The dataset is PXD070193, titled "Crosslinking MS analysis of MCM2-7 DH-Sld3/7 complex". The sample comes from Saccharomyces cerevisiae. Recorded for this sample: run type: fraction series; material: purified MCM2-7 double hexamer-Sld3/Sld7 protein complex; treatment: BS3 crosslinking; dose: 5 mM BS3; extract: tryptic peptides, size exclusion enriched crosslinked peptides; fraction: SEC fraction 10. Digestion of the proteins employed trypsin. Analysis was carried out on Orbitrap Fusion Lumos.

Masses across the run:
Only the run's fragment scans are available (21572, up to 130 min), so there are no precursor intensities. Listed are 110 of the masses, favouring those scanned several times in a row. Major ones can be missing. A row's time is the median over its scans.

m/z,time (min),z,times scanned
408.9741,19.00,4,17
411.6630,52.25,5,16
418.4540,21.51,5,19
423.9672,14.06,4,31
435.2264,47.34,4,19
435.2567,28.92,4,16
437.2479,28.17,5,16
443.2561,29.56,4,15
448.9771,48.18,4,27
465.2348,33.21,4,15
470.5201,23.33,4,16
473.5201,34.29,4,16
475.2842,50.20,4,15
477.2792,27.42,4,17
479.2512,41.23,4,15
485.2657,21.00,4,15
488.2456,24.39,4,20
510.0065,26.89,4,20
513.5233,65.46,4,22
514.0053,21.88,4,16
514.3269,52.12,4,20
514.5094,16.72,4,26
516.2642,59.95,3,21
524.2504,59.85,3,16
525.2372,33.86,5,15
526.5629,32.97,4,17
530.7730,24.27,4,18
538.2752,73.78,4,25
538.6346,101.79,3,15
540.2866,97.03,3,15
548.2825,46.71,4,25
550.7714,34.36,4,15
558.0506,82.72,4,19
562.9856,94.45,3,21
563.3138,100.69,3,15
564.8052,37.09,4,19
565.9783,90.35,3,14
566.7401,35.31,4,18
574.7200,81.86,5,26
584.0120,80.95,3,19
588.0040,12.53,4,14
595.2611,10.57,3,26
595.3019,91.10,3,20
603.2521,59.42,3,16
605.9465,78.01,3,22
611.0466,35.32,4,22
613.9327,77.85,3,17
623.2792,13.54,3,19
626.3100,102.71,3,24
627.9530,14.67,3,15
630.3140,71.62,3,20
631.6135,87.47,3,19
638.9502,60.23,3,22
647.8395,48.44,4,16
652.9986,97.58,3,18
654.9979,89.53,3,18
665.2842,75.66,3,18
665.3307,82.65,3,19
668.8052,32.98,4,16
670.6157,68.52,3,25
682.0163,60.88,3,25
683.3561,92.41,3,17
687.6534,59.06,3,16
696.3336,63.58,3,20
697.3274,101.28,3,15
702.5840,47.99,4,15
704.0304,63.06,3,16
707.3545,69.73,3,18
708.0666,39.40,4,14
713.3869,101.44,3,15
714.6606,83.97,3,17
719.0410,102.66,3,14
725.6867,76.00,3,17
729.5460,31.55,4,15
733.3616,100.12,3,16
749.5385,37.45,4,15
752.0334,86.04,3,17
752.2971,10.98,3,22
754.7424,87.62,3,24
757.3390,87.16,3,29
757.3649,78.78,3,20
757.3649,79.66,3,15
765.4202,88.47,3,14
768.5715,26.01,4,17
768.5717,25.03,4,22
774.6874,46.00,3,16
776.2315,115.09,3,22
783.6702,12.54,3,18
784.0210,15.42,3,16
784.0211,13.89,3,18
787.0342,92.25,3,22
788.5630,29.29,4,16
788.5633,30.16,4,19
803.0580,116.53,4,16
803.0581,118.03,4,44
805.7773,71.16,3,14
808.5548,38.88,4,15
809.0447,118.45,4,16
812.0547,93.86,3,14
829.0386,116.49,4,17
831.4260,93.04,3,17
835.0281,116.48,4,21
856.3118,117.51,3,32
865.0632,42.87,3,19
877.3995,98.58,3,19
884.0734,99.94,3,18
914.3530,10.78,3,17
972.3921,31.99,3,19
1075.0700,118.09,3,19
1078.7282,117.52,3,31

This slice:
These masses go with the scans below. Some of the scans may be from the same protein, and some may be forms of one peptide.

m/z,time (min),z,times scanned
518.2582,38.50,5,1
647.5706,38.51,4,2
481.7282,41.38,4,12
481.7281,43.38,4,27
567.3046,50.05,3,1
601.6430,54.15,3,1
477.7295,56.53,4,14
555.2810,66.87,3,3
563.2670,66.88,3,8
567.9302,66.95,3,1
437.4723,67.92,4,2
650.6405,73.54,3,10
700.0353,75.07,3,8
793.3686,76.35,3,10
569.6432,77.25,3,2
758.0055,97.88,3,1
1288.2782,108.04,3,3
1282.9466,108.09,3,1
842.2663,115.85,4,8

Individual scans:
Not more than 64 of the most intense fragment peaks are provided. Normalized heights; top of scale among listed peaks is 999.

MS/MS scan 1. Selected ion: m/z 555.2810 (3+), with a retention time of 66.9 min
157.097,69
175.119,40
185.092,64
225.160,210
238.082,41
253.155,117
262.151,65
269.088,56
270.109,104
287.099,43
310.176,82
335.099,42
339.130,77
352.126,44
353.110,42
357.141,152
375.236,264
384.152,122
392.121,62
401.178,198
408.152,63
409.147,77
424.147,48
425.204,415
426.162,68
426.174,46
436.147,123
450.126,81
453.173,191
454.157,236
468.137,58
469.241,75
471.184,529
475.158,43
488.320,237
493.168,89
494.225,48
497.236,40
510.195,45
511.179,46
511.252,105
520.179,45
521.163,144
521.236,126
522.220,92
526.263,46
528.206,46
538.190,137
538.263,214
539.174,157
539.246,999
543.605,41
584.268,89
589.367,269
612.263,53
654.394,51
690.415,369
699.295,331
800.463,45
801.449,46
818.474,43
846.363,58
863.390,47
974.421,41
Call: SPGDNIDFQTTILSR (99%)
From: Minichromosome maintenance protein 5 (MCM5, P29496)
What each peak is: 157.10 is a2, 175.12 is y1, 185.09 is b2, 262.15 is y2, 270.11 is int(PGD), 287.10 is int(GDN), 339.13 is b4-H2O, 357.14 is b4, 375.24 is y3, 384.15 is int(PGDN), 453.17 is b5-H2O, 454.16 is b5-NH3, 471.18 is b5, 488.32 is y4, 497.24 is int(PGDNI), 584.27 is b6, 589.37 is y5, 612.26 is int(PGDNID), 690.42 is y6, 699.30 is b7, 800.46 is y7-H2O, 801.45 is y7-NH3, 818.47 is y7, 846.36 is b8, 974.42 is b9

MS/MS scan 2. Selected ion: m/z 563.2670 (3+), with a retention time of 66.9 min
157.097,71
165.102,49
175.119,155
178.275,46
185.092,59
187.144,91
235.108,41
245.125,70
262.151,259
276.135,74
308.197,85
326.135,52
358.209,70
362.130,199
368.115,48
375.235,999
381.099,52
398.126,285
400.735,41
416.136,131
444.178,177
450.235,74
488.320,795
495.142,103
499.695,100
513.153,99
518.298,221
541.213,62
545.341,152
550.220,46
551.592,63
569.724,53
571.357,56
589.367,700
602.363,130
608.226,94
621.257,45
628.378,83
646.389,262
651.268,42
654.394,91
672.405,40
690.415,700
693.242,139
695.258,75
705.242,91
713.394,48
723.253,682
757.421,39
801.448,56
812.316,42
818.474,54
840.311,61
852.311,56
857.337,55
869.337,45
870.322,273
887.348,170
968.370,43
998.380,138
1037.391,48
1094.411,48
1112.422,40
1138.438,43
Relative to scan 1, this peptide measures about 23.96 Da heavier. The peaks in common include scan 1's b2, y1, y2, y3, y4, y5, y6 and y7. Moved by the same mass: that scan's b4 to 381.10, b5 to 495.14, b6 to 608.23, b7 to 723.25, b8 to 870.32.
Call: SPGDNIDFQTTILSR plus an aluminium ion in place of three protons (+23.958 Da), site not determined (90%)
From: Minichromosome maintenance protein 5 (MCM5, P29496)
What each peak is: 157.10 is a2, 175.12 is y1, 185.09 is b2, 245.13 is y2-NH3, 262.15 is y2, 276.14 is int(FQ), 358.21 is y3-NH3, 375.24 is y3, 381.10 is b4, 400.74 is y7-H2O²⁺, 488.32 is y4, 495.14 is b5, 571.36 is y5-H2O, 589.37 is y5, 608.23 is b6, 672.41 is y6-H2O, 690.42 is y6, 695.26 is a7, 705.24 is b7-H2O, 723.25 is b7, 801.45 is y7-NH3, 818.47 is y7, 852.31 is b8-H2O, 870.32 is b8, 998.38 is b9

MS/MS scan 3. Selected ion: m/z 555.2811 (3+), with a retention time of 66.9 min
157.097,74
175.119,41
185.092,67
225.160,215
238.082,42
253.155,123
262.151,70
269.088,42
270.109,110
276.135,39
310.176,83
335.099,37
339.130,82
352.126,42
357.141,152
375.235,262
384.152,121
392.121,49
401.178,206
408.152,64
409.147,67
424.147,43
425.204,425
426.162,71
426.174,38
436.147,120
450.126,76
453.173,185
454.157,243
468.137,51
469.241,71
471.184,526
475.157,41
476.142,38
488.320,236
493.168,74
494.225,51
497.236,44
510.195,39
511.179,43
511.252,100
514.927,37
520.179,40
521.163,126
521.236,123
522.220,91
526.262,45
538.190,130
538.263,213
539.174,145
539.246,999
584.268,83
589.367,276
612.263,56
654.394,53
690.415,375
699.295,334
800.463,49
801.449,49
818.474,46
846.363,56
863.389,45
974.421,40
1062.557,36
Same precursor as scan 1 and at about the same time. The peaks in common include that scan's b9, y1, y2, y3, y4, y5, y6 and y7.
Call: SPGDNIDFQTTILSR (99%)
From: Minichromosome maintenance protein 5 (MCM5, P29496)
What each peak is: 157.10 is a2, 175.12 is y1, 185.09 is b2, 262.15 is y2, 270.11 is int(PGD), 276.14 is int(FQ), 339.13 is b4-H2O, 357.14 is b4, 375.24 is y3, 384.15 is int(PGDN), 453.17 is b5-H2O, 454.16 is b5-NH3, 471.18 is b5, 488.32 is y4, 497.24 is int(PGDNI), 584.27 is b6, 589.37 is y5, 612.26 is int(PGDNID), 690.42 is y6, 699.30 is b7, 800.46 is y7-H2O, 801.45 is y7-NH3, 818.47 is y7, 846.36 is b8, 974.42 is b9, 1062.56 is y9-H2O

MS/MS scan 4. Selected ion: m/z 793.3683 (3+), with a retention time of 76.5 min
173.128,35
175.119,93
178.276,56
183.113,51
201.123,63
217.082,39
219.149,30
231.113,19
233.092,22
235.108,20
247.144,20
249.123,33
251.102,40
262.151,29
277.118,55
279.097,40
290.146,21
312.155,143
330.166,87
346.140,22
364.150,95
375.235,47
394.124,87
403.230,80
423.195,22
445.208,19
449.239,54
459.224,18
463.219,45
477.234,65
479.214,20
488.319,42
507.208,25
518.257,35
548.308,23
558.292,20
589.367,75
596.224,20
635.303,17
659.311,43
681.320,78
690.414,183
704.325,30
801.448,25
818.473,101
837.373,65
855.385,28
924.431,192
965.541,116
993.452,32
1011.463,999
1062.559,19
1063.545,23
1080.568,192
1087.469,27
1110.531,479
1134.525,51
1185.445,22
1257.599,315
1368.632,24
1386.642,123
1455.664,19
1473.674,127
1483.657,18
Relative to scan 3, this peptide measures about 714.26 Da heavier. The peaks in common include that scan's y1, y2, y3, y4, y5, y6 and y7. Moved by the same mass: scan 3's b5 to 1185.45 (b10 here).
Call: YDDLKS(ph)PGDNIDFQTTILSR (99%)
From: Minichromosome maintenance protein 5 (MCM5, P29496)
What each peak is: 175.12 is y1, 251.10 is a2, 262.15 is y2, 279.10 is b2, 375.24 is y3, 394.12 is b3, 479.21 is a4, 488.32 is y4, 507.21 is b4, 589.37 is y5, 635.30 is b5, 690.41 is y6, 704.33 is b6-H3PO4, 801.45 is y7-NH3, 818.47 is y7, 965.54 is y8, 1062.56 is y9-H2O, 1063.55 is y9-NH3, 1080.57 is y9, 1087.47 is b10-H3PO4, 1185.45 is b10

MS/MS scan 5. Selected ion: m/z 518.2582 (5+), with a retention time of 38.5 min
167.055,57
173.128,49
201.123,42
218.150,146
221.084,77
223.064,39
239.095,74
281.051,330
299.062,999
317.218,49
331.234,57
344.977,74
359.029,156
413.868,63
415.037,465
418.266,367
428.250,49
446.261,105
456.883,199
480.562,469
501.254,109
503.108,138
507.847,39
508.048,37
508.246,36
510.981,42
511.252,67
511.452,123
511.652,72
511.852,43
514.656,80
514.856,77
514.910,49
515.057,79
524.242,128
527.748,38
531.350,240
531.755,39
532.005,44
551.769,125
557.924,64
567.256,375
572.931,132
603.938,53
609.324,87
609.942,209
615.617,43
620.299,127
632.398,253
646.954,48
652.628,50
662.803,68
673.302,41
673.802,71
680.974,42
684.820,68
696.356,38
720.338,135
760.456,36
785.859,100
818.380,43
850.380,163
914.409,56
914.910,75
Call: M(ox)RDEDRVAIHEAMEQQTISIAK (75%) or other (25%)
From: Minichromosome maintenance protein 5 (MCM5, P29496), if the peptide is right
What each peak is: 201.12 is y2-NH3, 218.15 is y2, 331.23 is y3, 413.87 is b10³⁺, 418.27 is y4, 456.88 is b11³⁺, 480.56 is b12³⁺, 514.66 is prec-H2O⁵⁺, 514.86 is prec-NH3⁵⁺, 515.06 is prec-NH3⁵⁺ M+1, 524.24 is b13³⁺, 531.35 is y5, 551.77 is b9²⁺, 567.26 is b14³⁺, 609.94 is b15³⁺, 620.30 is b10²⁺, 632.40 is y6, 652.63 is b16³⁺, 684.82 is b11²⁺, 720.34 is b12²⁺, 760.46 is y7, 785.86 is b13²⁺, 850.38 is b14²⁺, 914.41 is b15²⁺, 914.91 is b15²⁺ M+1

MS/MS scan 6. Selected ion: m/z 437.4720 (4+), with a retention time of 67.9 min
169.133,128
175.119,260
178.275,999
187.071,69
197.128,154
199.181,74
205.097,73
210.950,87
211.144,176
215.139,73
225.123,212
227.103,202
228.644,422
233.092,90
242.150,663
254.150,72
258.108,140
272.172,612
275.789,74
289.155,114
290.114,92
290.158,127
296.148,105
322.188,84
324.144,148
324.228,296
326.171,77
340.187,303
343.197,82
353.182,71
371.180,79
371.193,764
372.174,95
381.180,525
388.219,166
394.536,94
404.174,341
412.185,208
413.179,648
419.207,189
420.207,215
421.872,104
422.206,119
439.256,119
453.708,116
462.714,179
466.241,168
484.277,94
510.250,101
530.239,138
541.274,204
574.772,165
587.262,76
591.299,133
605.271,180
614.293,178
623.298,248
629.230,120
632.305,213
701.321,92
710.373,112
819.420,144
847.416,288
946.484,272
Call: LQEIPELVPVGEM(ox)PR, carrying an aluminium ion in place of three protons (+23.958 Da) at an undetermined site (90%)
From: Minichromosome maintenance protein 5 (MCM5, P29496)
What each peak is: 169.13 is int(VP-CO), 175.12 is y1, 197.13 is int(VP), 211.14 is int(IP), 225.12 is b2-NH3, 227.10 is int(PE), 242.15 is b2, 254.15 is int(PVG), 258.11 is int(QE), 272.17 is y2, 340.19 is int(EIP), 343.20 is a3, 353.18 is b3-H2O, 371.19 is b3, 381.18 is y7-CH4SO²⁺, 404.17 is y7-H2O²⁺, 413.18 is y7²⁺, 419.21 is y3, 439.26 is int(PELV), 453.71 is y8-H2O²⁺, 462.71 is y8²⁺, 484.28 is b4, 510.25 is y9-H2O²⁺, 574.77 is y10-H2O²⁺, 623.30 is y11-H2O²⁺, 629.23 is y5, 632.31 is y11²⁺, 710.37 is b6

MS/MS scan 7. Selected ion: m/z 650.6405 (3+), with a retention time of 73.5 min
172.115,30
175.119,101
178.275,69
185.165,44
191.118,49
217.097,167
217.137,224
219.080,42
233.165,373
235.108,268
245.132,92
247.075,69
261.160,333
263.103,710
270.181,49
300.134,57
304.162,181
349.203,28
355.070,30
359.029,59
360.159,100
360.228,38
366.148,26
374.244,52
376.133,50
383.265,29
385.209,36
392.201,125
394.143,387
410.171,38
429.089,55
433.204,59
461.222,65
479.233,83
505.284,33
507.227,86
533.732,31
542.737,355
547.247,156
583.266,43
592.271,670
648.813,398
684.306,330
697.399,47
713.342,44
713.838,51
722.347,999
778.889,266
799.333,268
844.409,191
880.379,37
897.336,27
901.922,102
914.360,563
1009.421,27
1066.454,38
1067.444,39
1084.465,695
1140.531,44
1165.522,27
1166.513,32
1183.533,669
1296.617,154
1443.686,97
Call: FDMIFIVK(ac)DDHNEER (90%)
From: Minichromosome maintenance protein 5 (MCM5, P29496)
What each peak is: 175.12 is y1, 217.14 is int(MI-CO), 219.08 is int(DM-CO), 233.17 is int(IF-CO), 235.11 is a2, 245.13 is int(MI), 247.08 is int(DM), 261.16 is int(IF), 263.10 is b2, 270.18 is int(VK(ac)), 304.16 is y2, 360.16 is int(DMI), 360.23 is int(FIV), 366.15 is a3, 374.24 is int(IFI), 376.13 is b3-H2O, 383.27 is int(IVK(ac)), 385.21 is int(VK(ac)D), 392.20 is int(MIF), 394.14 is b3, 433.20 is y3, 479.23 is a4, 505.28 is int(MIFI), 507.23 is b4, 533.73 is y8-H2O²⁺, 542.74 is y8²⁺, 547.25 is y4, 583.27 is y9-H2O²⁺, 592.27 is y9²⁺, 648.81 is y10²⁺, 684.31 is y5, 713.34 is y11-H2O²⁺, 713.84 is y11-NH3²⁺, 722.35 is y11²⁺, 778.89 is y12²⁺, 799.33 is y6, 844.41 is y13²⁺, 897.34 is y7-NH3, 901.92 is y14²⁺, 914.36 is y7, 1066.45 is y8-H2O, 1067.44 is y8-NH3, 1084.47 is y8, 1165.52 is y9-H2O, 1166.51 is y9-NH3, 1183.53 is y9, 1296.62 is y10, 1443.69 is y11

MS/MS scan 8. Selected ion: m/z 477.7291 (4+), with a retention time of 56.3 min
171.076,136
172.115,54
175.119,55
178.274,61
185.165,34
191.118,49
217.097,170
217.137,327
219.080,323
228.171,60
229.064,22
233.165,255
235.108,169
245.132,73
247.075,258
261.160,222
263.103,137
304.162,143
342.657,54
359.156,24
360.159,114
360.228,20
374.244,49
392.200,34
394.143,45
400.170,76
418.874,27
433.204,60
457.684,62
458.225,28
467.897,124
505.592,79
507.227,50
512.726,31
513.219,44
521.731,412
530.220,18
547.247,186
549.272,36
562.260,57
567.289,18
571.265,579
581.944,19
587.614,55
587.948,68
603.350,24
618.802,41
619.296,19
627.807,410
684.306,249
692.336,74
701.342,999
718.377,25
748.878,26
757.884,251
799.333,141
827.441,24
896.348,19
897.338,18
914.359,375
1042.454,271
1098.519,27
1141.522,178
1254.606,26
Relative to scan 7, the neutral mass is about 42.01 Da lighter. The peaks in common include scan 7's b4, y1, y2, y3, y4, y5, y6 and y7. Shifted by that mass, divided by the ion's charge: that scan's y8 to 1042.45, y8²⁺ to 521.73, y9 to 1141.52, y9²⁺ to 571.27, y10 to 1254.61.
Call: FDMIFIVKDDHNEER (99%)
From: Minichromosome maintenance protein 5 (MCM5, P29496)
What each peak is: 175.12 is y1, 217.14 is int(MI-CO), 219.08 is int(DM-CO), 228.17 is int(VK), 233.17 is int(IF-CO), 235.11 is a2, 245.13 is int(MI), 247.08 is int(DM), 261.16 is int(IF), 263.10 is b2, 304.16 is y2, 342.66 is y5²⁺, 359.16 is int(KDD), 360.16 is int(DMI), 360.23 is int(FIV), 374.24 is int(IFI), 392.20 is int(MIF), 394.14 is b3, 400.17 is y6²⁺, 418.87 is y10³⁺, 433.20 is y3, 457.68 is y7²⁺, 458.23 is int(VKDD), 467.90 is y11³⁺, 505.59 is y12³⁺, 507.23 is b4, 512.73 is y8-H2O²⁺, 513.22 is y8-NH3²⁺, 521.73 is y8²⁺, 530.22 is y4-NH3, 547.25 is y4, 549.27 is y13³⁺, 562.26 is y9-H2O²⁺, 571.27 is y9²⁺, 587.61 is y14³⁺, 587.95 is y14³⁺ M+1, 618.80 is y10-H2O²⁺, 619.30 is y10-NH3²⁺, 627.81 is y10²⁺, 684.31 is y5, 692.34 is y11-H2O²⁺, 701.34 is y11²⁺, 748.88 is y12-H2O²⁺, 757.88 is y12²⁺, 799.33 is y6, 896.35 is y7-H2O, 897.34 is y7-NH3, 914.36 is y7, 1042.45 is y8, 1141.52 is y9, 1254.61 is y10

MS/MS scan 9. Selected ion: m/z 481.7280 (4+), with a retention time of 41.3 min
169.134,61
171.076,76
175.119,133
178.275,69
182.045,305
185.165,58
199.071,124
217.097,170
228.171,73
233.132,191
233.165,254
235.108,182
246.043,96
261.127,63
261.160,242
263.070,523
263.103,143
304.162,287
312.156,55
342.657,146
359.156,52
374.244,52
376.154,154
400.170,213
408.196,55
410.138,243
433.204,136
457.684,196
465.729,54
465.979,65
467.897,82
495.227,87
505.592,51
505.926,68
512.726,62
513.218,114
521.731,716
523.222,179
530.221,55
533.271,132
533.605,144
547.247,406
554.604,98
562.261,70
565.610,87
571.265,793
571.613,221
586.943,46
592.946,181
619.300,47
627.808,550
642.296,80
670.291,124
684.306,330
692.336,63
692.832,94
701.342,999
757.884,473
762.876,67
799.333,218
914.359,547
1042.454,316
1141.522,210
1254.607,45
Against scan 8, the neutral mass is about 16.00 Da heavier. Recurring here: scan 8's y9, y9²⁺, y10, y10²⁺, y11²⁺, y11³⁺, y12²⁺ and y12³⁺. Shifted by that mass, divided by the ion's charge: that scan's b3 to 410.14, b4 to 523.22, y13³⁺ to 554.60, y14³⁺ to 592.95.
Call: FDM(ox)IFIVKDDHNEER (99%)
From: Minichromosome maintenance protein 5 (MCM5, P29496)
What each peak is: 175.12 is y1, 228.17 is int(VK), 233.13 is int(M(ox)I-CO), 233.17 is int(IF-CO), 235.11 is a2, 261.13 is int(M(ox)I), 261.16 is int(IF), 263.07 is int(DM(ox)), 263.10 is b2, 304.16 is y2, 342.66 is y5²⁺, 359.16 is int(KDD), 374.24 is int(IFI), 376.15 is int(DM(ox)I), 400.17 is y6²⁺, 408.20 is int(M(ox)IF), 410.14 is b3, 433.20 is y3, 457.68 is y7²⁺, 465.73 is prec-CH4SO⁴⁺, 465.98 is prec-CH4SO⁴⁺ M+1, 467.90 is y11³⁺, 495.23 is a4, 505.59 is y12³⁺, 505.93 is y12³⁺ M+1, 512.73 is y8-H2O²⁺, 513.22 is y8-NH3²⁺, 521.73 is y8²⁺, 523.22 is b4, 530.22 is y4-NH3, 547.25 is y4, 554.60 is y13³⁺, 562.26 is y9-H2O²⁺, 571.27 is y9²⁺, 592.95 is y14³⁺, 619.30 is y10-NH3²⁺, 627.81 is y10²⁺, 642.30 is a5, 670.29 is b5, 684.31 is y5, 692.34 is y11-H2O²⁺, 692.83 is y11-NH3²⁺, 701.34 is y11²⁺, 757.88 is y12²⁺, 799.33 is y6, 914.36 is y7, 1042.45 is y8, 1141.52 is y9, 1254.61 is y10

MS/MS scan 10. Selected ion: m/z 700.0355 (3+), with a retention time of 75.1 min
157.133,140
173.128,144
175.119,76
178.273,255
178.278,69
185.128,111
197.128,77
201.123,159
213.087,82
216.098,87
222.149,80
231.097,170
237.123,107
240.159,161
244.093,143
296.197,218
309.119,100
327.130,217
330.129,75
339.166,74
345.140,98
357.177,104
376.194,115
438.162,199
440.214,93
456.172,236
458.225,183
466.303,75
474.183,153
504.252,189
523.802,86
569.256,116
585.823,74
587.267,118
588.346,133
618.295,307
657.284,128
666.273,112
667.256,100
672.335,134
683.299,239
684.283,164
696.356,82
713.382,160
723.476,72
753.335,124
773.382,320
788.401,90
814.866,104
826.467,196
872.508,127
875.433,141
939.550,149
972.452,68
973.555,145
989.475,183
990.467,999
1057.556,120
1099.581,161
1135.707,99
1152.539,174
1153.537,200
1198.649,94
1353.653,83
Call: VTIVGIYSIYNSK(ac)NGAGSGR (40%) or other (60%)
From: Minichromosome maintenance protein 5 (MCM5, P29496), if the peptide is right
What each peak is: 173.13 is a2, 175.12 is y1, 201.12 is b2, 296.20 is b3-H2O, 376.19 is y4, 504.25 is y6, 618.30 is y7, 788.40 is y8, 875.43 is y9, 972.45 is y10-NH3, 989.48 is y10, 1152.54 is y11, 1153.54 is y11 M+1

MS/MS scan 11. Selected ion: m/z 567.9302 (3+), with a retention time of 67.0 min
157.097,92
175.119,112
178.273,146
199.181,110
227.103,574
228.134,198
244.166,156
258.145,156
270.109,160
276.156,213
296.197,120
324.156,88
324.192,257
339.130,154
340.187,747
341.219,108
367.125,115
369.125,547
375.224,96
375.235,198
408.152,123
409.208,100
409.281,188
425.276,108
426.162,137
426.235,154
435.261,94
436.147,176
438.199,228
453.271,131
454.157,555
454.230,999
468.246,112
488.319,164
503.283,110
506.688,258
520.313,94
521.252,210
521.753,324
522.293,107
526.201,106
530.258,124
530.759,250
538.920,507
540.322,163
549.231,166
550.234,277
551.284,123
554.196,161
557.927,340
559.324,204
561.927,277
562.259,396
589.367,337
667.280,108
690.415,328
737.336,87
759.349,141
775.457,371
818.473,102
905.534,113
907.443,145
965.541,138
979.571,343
Relative to scan 3, the neutral mass is about 37.95 Da heavier. Recurring here: that scan's y1, y3, y4, y5, y6 and y7.
Call: SPGDNIDFQTTILSR + a calcium ion in place of two protons (+37.947 Da) (site open) (90%)
From: Minichromosome maintenance protein 5 (MCM5, P29496)
What each peak is: 157.10 is a2, 175.12 is y1, 270.11 is int(PGD), 339.13 is b4-H2O, 375.24 is y3, 454.16 is b5-NH3, 488.32 is y4, 538.92 is y14³⁺, 561.93 is prec-H2O³⁺, 562.26 is prec-NH3³⁺, 589.37 is y5, 690.42 is y6, 759.35 is y13²⁺, 818.47 is y7, 965.54 is y8

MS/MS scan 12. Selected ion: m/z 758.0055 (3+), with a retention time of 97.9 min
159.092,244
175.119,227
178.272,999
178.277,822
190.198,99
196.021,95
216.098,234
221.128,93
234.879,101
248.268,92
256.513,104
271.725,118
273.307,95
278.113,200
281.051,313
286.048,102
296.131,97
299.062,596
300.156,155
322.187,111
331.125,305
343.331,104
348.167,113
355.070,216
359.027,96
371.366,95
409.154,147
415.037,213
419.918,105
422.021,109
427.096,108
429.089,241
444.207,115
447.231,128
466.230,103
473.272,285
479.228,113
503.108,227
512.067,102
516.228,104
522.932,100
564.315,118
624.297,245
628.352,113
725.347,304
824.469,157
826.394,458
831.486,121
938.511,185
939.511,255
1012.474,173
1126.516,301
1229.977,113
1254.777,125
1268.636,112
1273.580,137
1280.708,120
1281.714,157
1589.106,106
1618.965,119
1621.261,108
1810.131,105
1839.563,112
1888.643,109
Call: SQDIMYNFFNWTTYENAK (99%)
From: Origin recognition complex subunit 1 (ORC1, P54784)
What each peak is: 159.09 is imm. W, 216.10 is b2, 331.13 is b3, 409.15 is int(MYN), 444.21 is b4, 624.30 is y5, 725.35 is y6, 826.39 is y7, 1012.47 is y8, 1126.52 is y9, 1273.58 is y10

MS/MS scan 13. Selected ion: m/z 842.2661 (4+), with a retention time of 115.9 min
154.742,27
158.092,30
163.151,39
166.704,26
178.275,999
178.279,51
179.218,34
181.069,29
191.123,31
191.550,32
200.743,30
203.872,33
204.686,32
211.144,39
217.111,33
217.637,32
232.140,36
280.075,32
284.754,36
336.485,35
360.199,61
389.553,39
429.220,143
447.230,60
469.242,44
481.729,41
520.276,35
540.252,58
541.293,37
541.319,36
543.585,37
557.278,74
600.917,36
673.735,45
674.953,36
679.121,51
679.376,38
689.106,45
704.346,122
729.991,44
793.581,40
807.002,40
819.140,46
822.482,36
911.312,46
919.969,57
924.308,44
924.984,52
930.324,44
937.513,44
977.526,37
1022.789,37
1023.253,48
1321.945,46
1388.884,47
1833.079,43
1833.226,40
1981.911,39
Call: unassigned

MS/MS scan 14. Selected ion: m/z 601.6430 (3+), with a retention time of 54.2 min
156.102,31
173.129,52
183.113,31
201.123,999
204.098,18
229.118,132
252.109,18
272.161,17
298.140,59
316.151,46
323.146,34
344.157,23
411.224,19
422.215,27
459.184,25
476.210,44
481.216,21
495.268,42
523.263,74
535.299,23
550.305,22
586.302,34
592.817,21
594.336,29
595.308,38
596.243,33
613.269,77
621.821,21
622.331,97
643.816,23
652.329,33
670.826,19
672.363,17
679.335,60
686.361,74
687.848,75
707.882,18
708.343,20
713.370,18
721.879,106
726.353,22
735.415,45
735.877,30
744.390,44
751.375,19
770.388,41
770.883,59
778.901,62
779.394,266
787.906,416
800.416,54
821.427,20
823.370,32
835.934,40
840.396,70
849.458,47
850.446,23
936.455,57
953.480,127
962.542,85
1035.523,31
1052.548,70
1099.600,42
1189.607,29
Call: DISIANHVINIHTGNAN (99%)
From: Minichromosome maintenance protein 5 (MCM5, P29496)
What each peak is: 201.12 is a2, 204.10 is y2, 229.12 is b2, 252.11 is int(NH), 272.16 is int(SIA), 298.14 is b3-H2O, 316.15 is b3, 323.15 is int(ANH), 344.16 is int(TGNA), 411.22 is b4-H2O, 422.22 is int(ANHV), 459.18 is y5-NH3, 476.21 is y5, 586.30 is y11-H2O²⁺, 595.31 is y11²⁺, 596.24 is y6-NH3, 613.27 is y6, 643.82 is y12-NH3²⁺, 652.33 is y12²⁺, 679.34 is y13-NH3²⁺, 687.85 is y13²⁺, 708.34 is y7-H2O, 726.35 is y7, 735.88 is y14-NH3²⁺, 744.39 is y14²⁺, 751.38 is b7, 778.90 is y15-H2O²⁺, 779.39 is y15-NH3²⁺, 787.91 is y15²⁺, 800.42 is b15²⁺, 823.37 is y8-NH3, 835.93 is b16²⁺, 840.40 is y8, 850.45 is b8, 936.46 is y9-NH3, 953.48 is y9, 1035.52 is y10-NH3, 1052.55 is y10, 1189.61 is y11

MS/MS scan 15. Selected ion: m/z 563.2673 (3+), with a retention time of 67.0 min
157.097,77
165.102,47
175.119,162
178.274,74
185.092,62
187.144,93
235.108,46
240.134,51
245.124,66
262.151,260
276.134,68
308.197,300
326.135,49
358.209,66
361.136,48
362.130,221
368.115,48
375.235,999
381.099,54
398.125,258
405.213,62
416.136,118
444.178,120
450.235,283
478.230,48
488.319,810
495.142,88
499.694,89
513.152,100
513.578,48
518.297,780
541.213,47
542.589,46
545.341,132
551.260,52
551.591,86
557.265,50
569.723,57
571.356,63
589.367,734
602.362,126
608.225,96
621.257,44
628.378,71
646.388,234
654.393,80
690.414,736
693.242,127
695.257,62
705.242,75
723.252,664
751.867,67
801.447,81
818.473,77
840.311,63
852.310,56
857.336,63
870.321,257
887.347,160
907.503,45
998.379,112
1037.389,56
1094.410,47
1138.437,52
Same precursor as scan 2 and at about the same time. Recurring here: scan 2's b9, y1, y2, y3, y4, y5, y6 and y7.
Call: SPGDNIDFQTTILSR plus an aluminium ion in place of three protons (+23.958 Da), site not determined (90%)
From: Minichromosome maintenance protein 5 (MCM5, P29496)
What each peak is: 157.10 is a2, 175.12 is y1, 185.09 is b2, 245.12 is y2-NH3, 262.15 is y2, 276.13 is int(FQ), 358.21 is y3-NH3, 375.24 is y3, 381.10 is b4, 478.23 is int(FQTT), 488.32 is y4, 495.14 is b5, 557.27 is prec-H2O³⁺, 571.36 is y5-H2O, 589.37 is y5, 608.23 is b6, 690.41 is y6, 695.26 is a7, 705.24 is b7-H2O, 723.25 is b7, 801.45 is y7-NH3, 818.47 is y7, 852.31 is b8-H2O, 870.32 is b8, 998.38 is b9

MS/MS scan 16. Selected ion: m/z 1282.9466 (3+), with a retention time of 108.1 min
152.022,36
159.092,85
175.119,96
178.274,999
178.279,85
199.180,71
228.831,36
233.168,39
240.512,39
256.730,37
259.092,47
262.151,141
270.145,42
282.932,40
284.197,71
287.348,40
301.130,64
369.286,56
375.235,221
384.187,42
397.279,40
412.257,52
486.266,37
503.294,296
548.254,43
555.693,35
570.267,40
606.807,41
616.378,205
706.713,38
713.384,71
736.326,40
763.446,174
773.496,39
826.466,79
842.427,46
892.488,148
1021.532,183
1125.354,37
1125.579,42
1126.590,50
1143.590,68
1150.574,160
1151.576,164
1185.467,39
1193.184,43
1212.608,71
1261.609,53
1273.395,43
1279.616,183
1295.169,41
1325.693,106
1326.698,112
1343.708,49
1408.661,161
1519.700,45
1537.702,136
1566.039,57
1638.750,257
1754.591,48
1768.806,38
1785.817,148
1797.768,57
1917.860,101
Call: ILGIQSDVETSSIWNSVTMFTEEEEEEFLQLSR (99%)
From: Minichromosome maintenance protein 5 (MCM5, P29496)
What each peak is: 159.09 is imm. W, 175.12 is y1, 199.18 is a2, 259.09 is int(EE), 262.15 is y2, 284.20 is b3, 301.13 is int(WN), 369.29 is a4, 375.24 is y3, 397.28 is b4, 412.26 is int(LGIQ), 486.27 is y4-NH3, 503.29 is y4, 616.38 is y5, 763.45 is y6, 826.47 is b8, 892.49 is y7, 1021.53 is y8, 1125.58 is b11-H2O, 1126.59 is b11-H2O M+1, 1143.59 is b11, 1150.57 is y9, 1151.58 is y9 M+1, 1212.61 is b12-H2O, 1261.61 is y10-H2O, 1279.62 is y10, 1325.69 is b13-H2O, 1326.70 is b13-H2O M+1, 1343.71 is b13, 1408.66 is y11, 1519.70 is y12-H2O, 1537.70 is y12, 1638.75 is y13, 1768.81 is y14-NH3, 1785.82 is y14

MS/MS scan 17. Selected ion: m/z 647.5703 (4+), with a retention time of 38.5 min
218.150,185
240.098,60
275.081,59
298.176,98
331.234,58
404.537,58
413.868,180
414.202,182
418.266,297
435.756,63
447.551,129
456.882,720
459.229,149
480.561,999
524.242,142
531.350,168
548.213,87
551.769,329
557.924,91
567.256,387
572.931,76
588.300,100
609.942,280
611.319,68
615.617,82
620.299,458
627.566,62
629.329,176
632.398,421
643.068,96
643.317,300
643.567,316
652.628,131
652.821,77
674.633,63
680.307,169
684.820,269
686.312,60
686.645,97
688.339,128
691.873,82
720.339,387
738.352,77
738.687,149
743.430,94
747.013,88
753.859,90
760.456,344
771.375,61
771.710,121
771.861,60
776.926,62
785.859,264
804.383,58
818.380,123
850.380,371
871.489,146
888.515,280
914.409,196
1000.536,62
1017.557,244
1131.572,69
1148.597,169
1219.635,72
Call: not identified

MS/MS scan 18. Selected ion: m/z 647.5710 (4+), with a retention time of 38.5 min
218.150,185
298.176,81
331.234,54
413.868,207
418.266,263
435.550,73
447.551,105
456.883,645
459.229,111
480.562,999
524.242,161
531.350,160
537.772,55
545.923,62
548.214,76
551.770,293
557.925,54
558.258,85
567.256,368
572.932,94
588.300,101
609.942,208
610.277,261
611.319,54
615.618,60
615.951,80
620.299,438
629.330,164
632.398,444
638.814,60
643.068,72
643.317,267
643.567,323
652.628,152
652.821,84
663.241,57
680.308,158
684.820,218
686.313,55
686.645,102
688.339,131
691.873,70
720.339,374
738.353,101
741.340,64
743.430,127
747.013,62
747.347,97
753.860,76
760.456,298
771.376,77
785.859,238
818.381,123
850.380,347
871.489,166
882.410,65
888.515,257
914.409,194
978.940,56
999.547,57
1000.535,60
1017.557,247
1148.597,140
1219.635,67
Call: unassigned

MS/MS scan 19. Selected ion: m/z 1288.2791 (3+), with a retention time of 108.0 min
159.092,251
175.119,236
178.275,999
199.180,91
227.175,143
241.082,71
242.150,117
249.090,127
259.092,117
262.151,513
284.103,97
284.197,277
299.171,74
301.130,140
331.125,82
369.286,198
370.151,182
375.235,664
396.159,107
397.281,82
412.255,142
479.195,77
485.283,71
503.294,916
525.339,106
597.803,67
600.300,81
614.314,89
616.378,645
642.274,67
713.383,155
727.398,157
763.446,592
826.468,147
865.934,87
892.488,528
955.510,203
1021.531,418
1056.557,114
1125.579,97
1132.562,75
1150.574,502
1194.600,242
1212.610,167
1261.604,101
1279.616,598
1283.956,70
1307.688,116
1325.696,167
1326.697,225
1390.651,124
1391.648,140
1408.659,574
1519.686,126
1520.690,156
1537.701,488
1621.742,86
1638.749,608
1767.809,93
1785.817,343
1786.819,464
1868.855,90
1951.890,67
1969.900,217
Relative to scan 16, this peptide measures about 16.00 Da heavier. Shared peaks include scan 16's y7, y8, y9, y10, y11, y12, y13 and y14.
Call: ILGIQSDVETSSIWNSVTM(ox)FTEEEEEEFLQLSR (99%)
From: Minichromosome maintenance protein 5 (MCM5, P29496)
What each peak is: 159.09 is imm. W, 175.12 is y1, 199.18 is a2, 227.18 is b2, 241.08 is int(EE-H2O), 242.15 is int(IQ), 249.09 is int(TM(ox)), 259.09 is int(EE), 262.15 is y2, 284.20 is b3, 299.17 is int(GIQ), 301.13 is int(WN), 331.13 is int(QSD), 369.29 is a4, 375.24 is y3, 396.16 is int(TM(ox)F), 397.28 is b4, 412.26 is int(LGIQ), 485.28 is y4-H2O, 503.29 is y4, 525.34 is b5, 616.38 is y5, 727.40 is b7, 763.45 is y6, 826.47 is b8, 892.49 is y7, 955.51 is b9, 1021.53 is y8, 1056.56 is b10, 1125.58 is b11-H2O, 1132.56 is y9-H2O, 1150.57 is y9, 1212.61 is b12-H2O, 1261.60 is y10-H2O, 1279.62 is y10, 1325.70 is b13-H2O, 1326.70 is b13-H2O M+1, 1390.65 is y11-H2O, 1391.65 is y11-H2O M+1, 1408.66 is y11, 1519.69 is y12-H2O, 1520.69 is y12-H2O M+1, 1537.70 is y12, 1638.75 is y13, 1767.81 is y14-H2O, 1785.82 is y14, 1786.82 is y14 M+1, 1868.86 is y15-CH4SO, 1969.90 is y16-CH4SO

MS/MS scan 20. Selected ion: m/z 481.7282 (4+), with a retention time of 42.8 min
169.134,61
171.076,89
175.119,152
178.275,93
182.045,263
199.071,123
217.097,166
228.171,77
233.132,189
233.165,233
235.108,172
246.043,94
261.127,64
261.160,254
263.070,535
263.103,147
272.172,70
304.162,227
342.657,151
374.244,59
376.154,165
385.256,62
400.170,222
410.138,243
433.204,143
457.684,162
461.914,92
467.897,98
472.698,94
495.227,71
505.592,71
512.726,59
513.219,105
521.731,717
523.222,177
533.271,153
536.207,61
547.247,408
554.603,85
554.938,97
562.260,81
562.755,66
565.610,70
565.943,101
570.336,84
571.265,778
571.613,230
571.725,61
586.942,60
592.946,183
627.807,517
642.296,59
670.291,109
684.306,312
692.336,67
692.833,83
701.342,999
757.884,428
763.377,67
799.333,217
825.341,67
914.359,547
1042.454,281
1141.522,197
The same precursor as scan 9, but 2 min later. Recurring here: scan 9's y9²⁺, y10²⁺, y11²⁺, y11³⁺, y12²⁺, y12³⁺, y13³⁺ and y14³⁺.
Call: FDM(ox)IFIVKDDHNEER (99%)
From: Minichromosome maintenance protein 5 (MCM5, P29496)
What each peak is: 175.12 is y1, 228.17 is int(VK), 233.13 is int(M(ox)I-CO), 233.17 is int(IF-CO), 235.11 is a2, 261.13 is int(M(ox)I), 261.16 is int(IF), 263.07 is int(DM(ox)), 263.10 is b2, 304.16 is y2, 342.66 is y5²⁺, 374.24 is int(IFI), 376.15 is int(DM(ox)I), 400.17 is y6²⁺, 410.14 is b3, 433.20 is y3, 457.68 is y7²⁺, 467.90 is y11³⁺, 495.23 is a4, 505.59 is y12³⁺, 512.73 is y8-H2O²⁺, 513.22 is y8-NH3²⁺, 521.73 is y8²⁺, 523.22 is b4, 547.25 is y4, 554.60 is y13³⁺, 554.94 is y13³⁺ M+1, 562.26 is y9-H2O²⁺, 562.76 is y9-NH3²⁺, 571.27 is y9²⁺, 592.95 is y14³⁺, 627.81 is y10²⁺, 642.30 is a5, 670.29 is b5, 684.31 is y5, 692.34 is y11-H2O²⁺, 692.83 is y11-NH3²⁺, 701.34 is y11²⁺, 757.88 is y12²⁺, 799.33 is y6, 914.36 is y7, 1042.45 is y8, 1141.52 is y9

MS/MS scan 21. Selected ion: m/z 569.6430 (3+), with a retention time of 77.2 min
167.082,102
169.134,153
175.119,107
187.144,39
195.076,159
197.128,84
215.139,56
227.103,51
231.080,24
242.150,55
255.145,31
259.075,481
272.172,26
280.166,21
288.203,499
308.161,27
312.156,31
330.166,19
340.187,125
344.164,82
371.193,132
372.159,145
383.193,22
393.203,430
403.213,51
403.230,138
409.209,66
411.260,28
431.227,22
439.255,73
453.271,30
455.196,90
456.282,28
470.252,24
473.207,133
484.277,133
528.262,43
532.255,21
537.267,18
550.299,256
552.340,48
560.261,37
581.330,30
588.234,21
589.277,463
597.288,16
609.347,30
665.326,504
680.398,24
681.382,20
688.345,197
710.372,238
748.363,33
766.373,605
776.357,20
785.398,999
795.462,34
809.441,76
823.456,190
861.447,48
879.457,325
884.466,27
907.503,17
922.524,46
Against scan 6, this peptide measures about 39.95 Da lighter. The peaks in common include that scan's b2, b3, b4, b6, y1 and y2. Moved by the same mass, divided by the ion's charge: scan 6's y5 to 589.28, y7²⁺ to 393.20.
Call: LQEIPELVPVGEMPR (99%)
From: Minichromosome maintenance protein 5 (MCM5, P29496)
What each peak is: 175.12 is y1, 242.15 is b2, 255.15 is y2-NH3, 272.17 is y2, 340.19 is int(EIP), 371.19 is b3, 383.19 is int(PVGE), 393.20 is y7²⁺, 403.21 is y3, 439.26 is int(PELV), 453.27 is int(IPEL), 456.28 is a4, 484.28 is b4, 532.26 is y4, 581.33 is b5, 589.28 is y5, 688.35 is y6, 710.37 is b6, 785.40 is y7, 795.46 is a7, 823.46 is b7, 884.47 is y8, 922.52 is b8

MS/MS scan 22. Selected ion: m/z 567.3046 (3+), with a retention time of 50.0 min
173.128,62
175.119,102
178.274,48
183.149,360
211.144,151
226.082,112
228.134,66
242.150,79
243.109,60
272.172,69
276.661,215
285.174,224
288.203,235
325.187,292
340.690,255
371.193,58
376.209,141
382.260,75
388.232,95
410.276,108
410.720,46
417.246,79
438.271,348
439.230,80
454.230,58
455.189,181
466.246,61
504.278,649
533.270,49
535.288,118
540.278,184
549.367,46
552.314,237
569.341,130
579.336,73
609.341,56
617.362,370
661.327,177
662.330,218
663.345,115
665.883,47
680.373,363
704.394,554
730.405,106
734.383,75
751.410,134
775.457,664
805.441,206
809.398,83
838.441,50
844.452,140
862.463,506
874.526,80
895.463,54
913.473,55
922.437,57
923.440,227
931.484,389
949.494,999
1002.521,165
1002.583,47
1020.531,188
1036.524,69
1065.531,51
Call: PIGGLNQASGTSLSEIR (99%)
From: Minichromosome maintenance protein 5 (MCM5, P29496)
What each peak is: 175.12 is y1, 183.15 is a2, 211.14 is b2, 228.13 is int(LN), 243.11 is int(NQ), 288.20 is y2, 325.19 is b4, 410.28 is a5, 417.25 is y3, 438.27 is b5, 466.25 is y9-H2O²⁺, 504.28 is y4, 535.29 is b6-NH3, 552.31 is b6, 617.36 is y5, 663.35 is b7-NH3, 680.37 is b7, 704.39 is y6, 734.38 is b8-NH3, 751.41 is b8, 805.44 is y7, 838.44 is b9, 844.45 is y8-H2O, 862.46 is y8, 895.46 is b10, 931.48 is y9-H2O, 949.49 is y9, 1002.52 is y10-H2O, 1020.53 is y10, 1065.53 is b12-H2O

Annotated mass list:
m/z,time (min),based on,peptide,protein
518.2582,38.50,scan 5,M(ox)RDEDRVAIHEAMEQQTISIAK (uncertain),"MCM5, if the peptide is right"
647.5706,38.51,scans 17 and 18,unlabelled,-
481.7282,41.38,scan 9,FDM(ox)IFIVKDDHNEER,MCM5
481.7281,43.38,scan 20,FDM(ox)IFIVKDDHNEER,MCM5
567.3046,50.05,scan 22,PIGGLNQASGTSLSEIR,MCM5
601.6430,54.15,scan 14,DISIANHVINIHTGNAN,MCM5
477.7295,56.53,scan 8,FDMIFIVKDDHNEER,MCM5
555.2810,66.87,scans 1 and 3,SPGDNIDFQTTILSR,MCM5
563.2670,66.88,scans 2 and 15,SPGDNIDFQTTILSR + an aluminium ion in place of three protons (+23.958 Da) (site open),MCM5
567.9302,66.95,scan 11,SPGDNIDFQTTILSR with a calcium ion in place of two protons (+37.947 Da); the site is not settled,MCM5
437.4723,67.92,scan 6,"LQEIPELVPVGEM(ox)PR and an aluminium ion in place of three protons (+23.958 Da), position not fixed by the fragments",MCM5
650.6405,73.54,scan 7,FDMIFIVK(ac)DDHNEER,MCM5
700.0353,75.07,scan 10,VTIVGIYSIYNSK(ac)NGAGSGR (only a guess),"MCM5, if the peptide is right"
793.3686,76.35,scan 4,YDDLKS(ph)PGDNIDFQTTILSR,MCM5
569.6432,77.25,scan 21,LQEIPELVPVGEMPR,MCM5
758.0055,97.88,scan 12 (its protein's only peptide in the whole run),SQDIMYNFFNWTTYENAK,ORC1 (rests on one peptide)
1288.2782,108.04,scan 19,ILGIQSDVETSSIWNSVTM(ox)FTEEEEEEFLQLSR,MCM5
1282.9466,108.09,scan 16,ILGIQSDVETSSIWNSVTMFTEEEEEEFLQLSR,MCM5
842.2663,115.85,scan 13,unlabelled,-

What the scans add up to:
- Scans 1, 2, 3, 4, 6, 7, 8, 9, 11, 14, 15, 16, 19, 20, 21 and 22: 7 peptides of Minichromosome maintenance protein 5 (MCM5, P29496). These scans cover residues 258-272, 330-362, 530-581 and 696-712 of its 775 residues. Scans 5 and 10 may belong here too.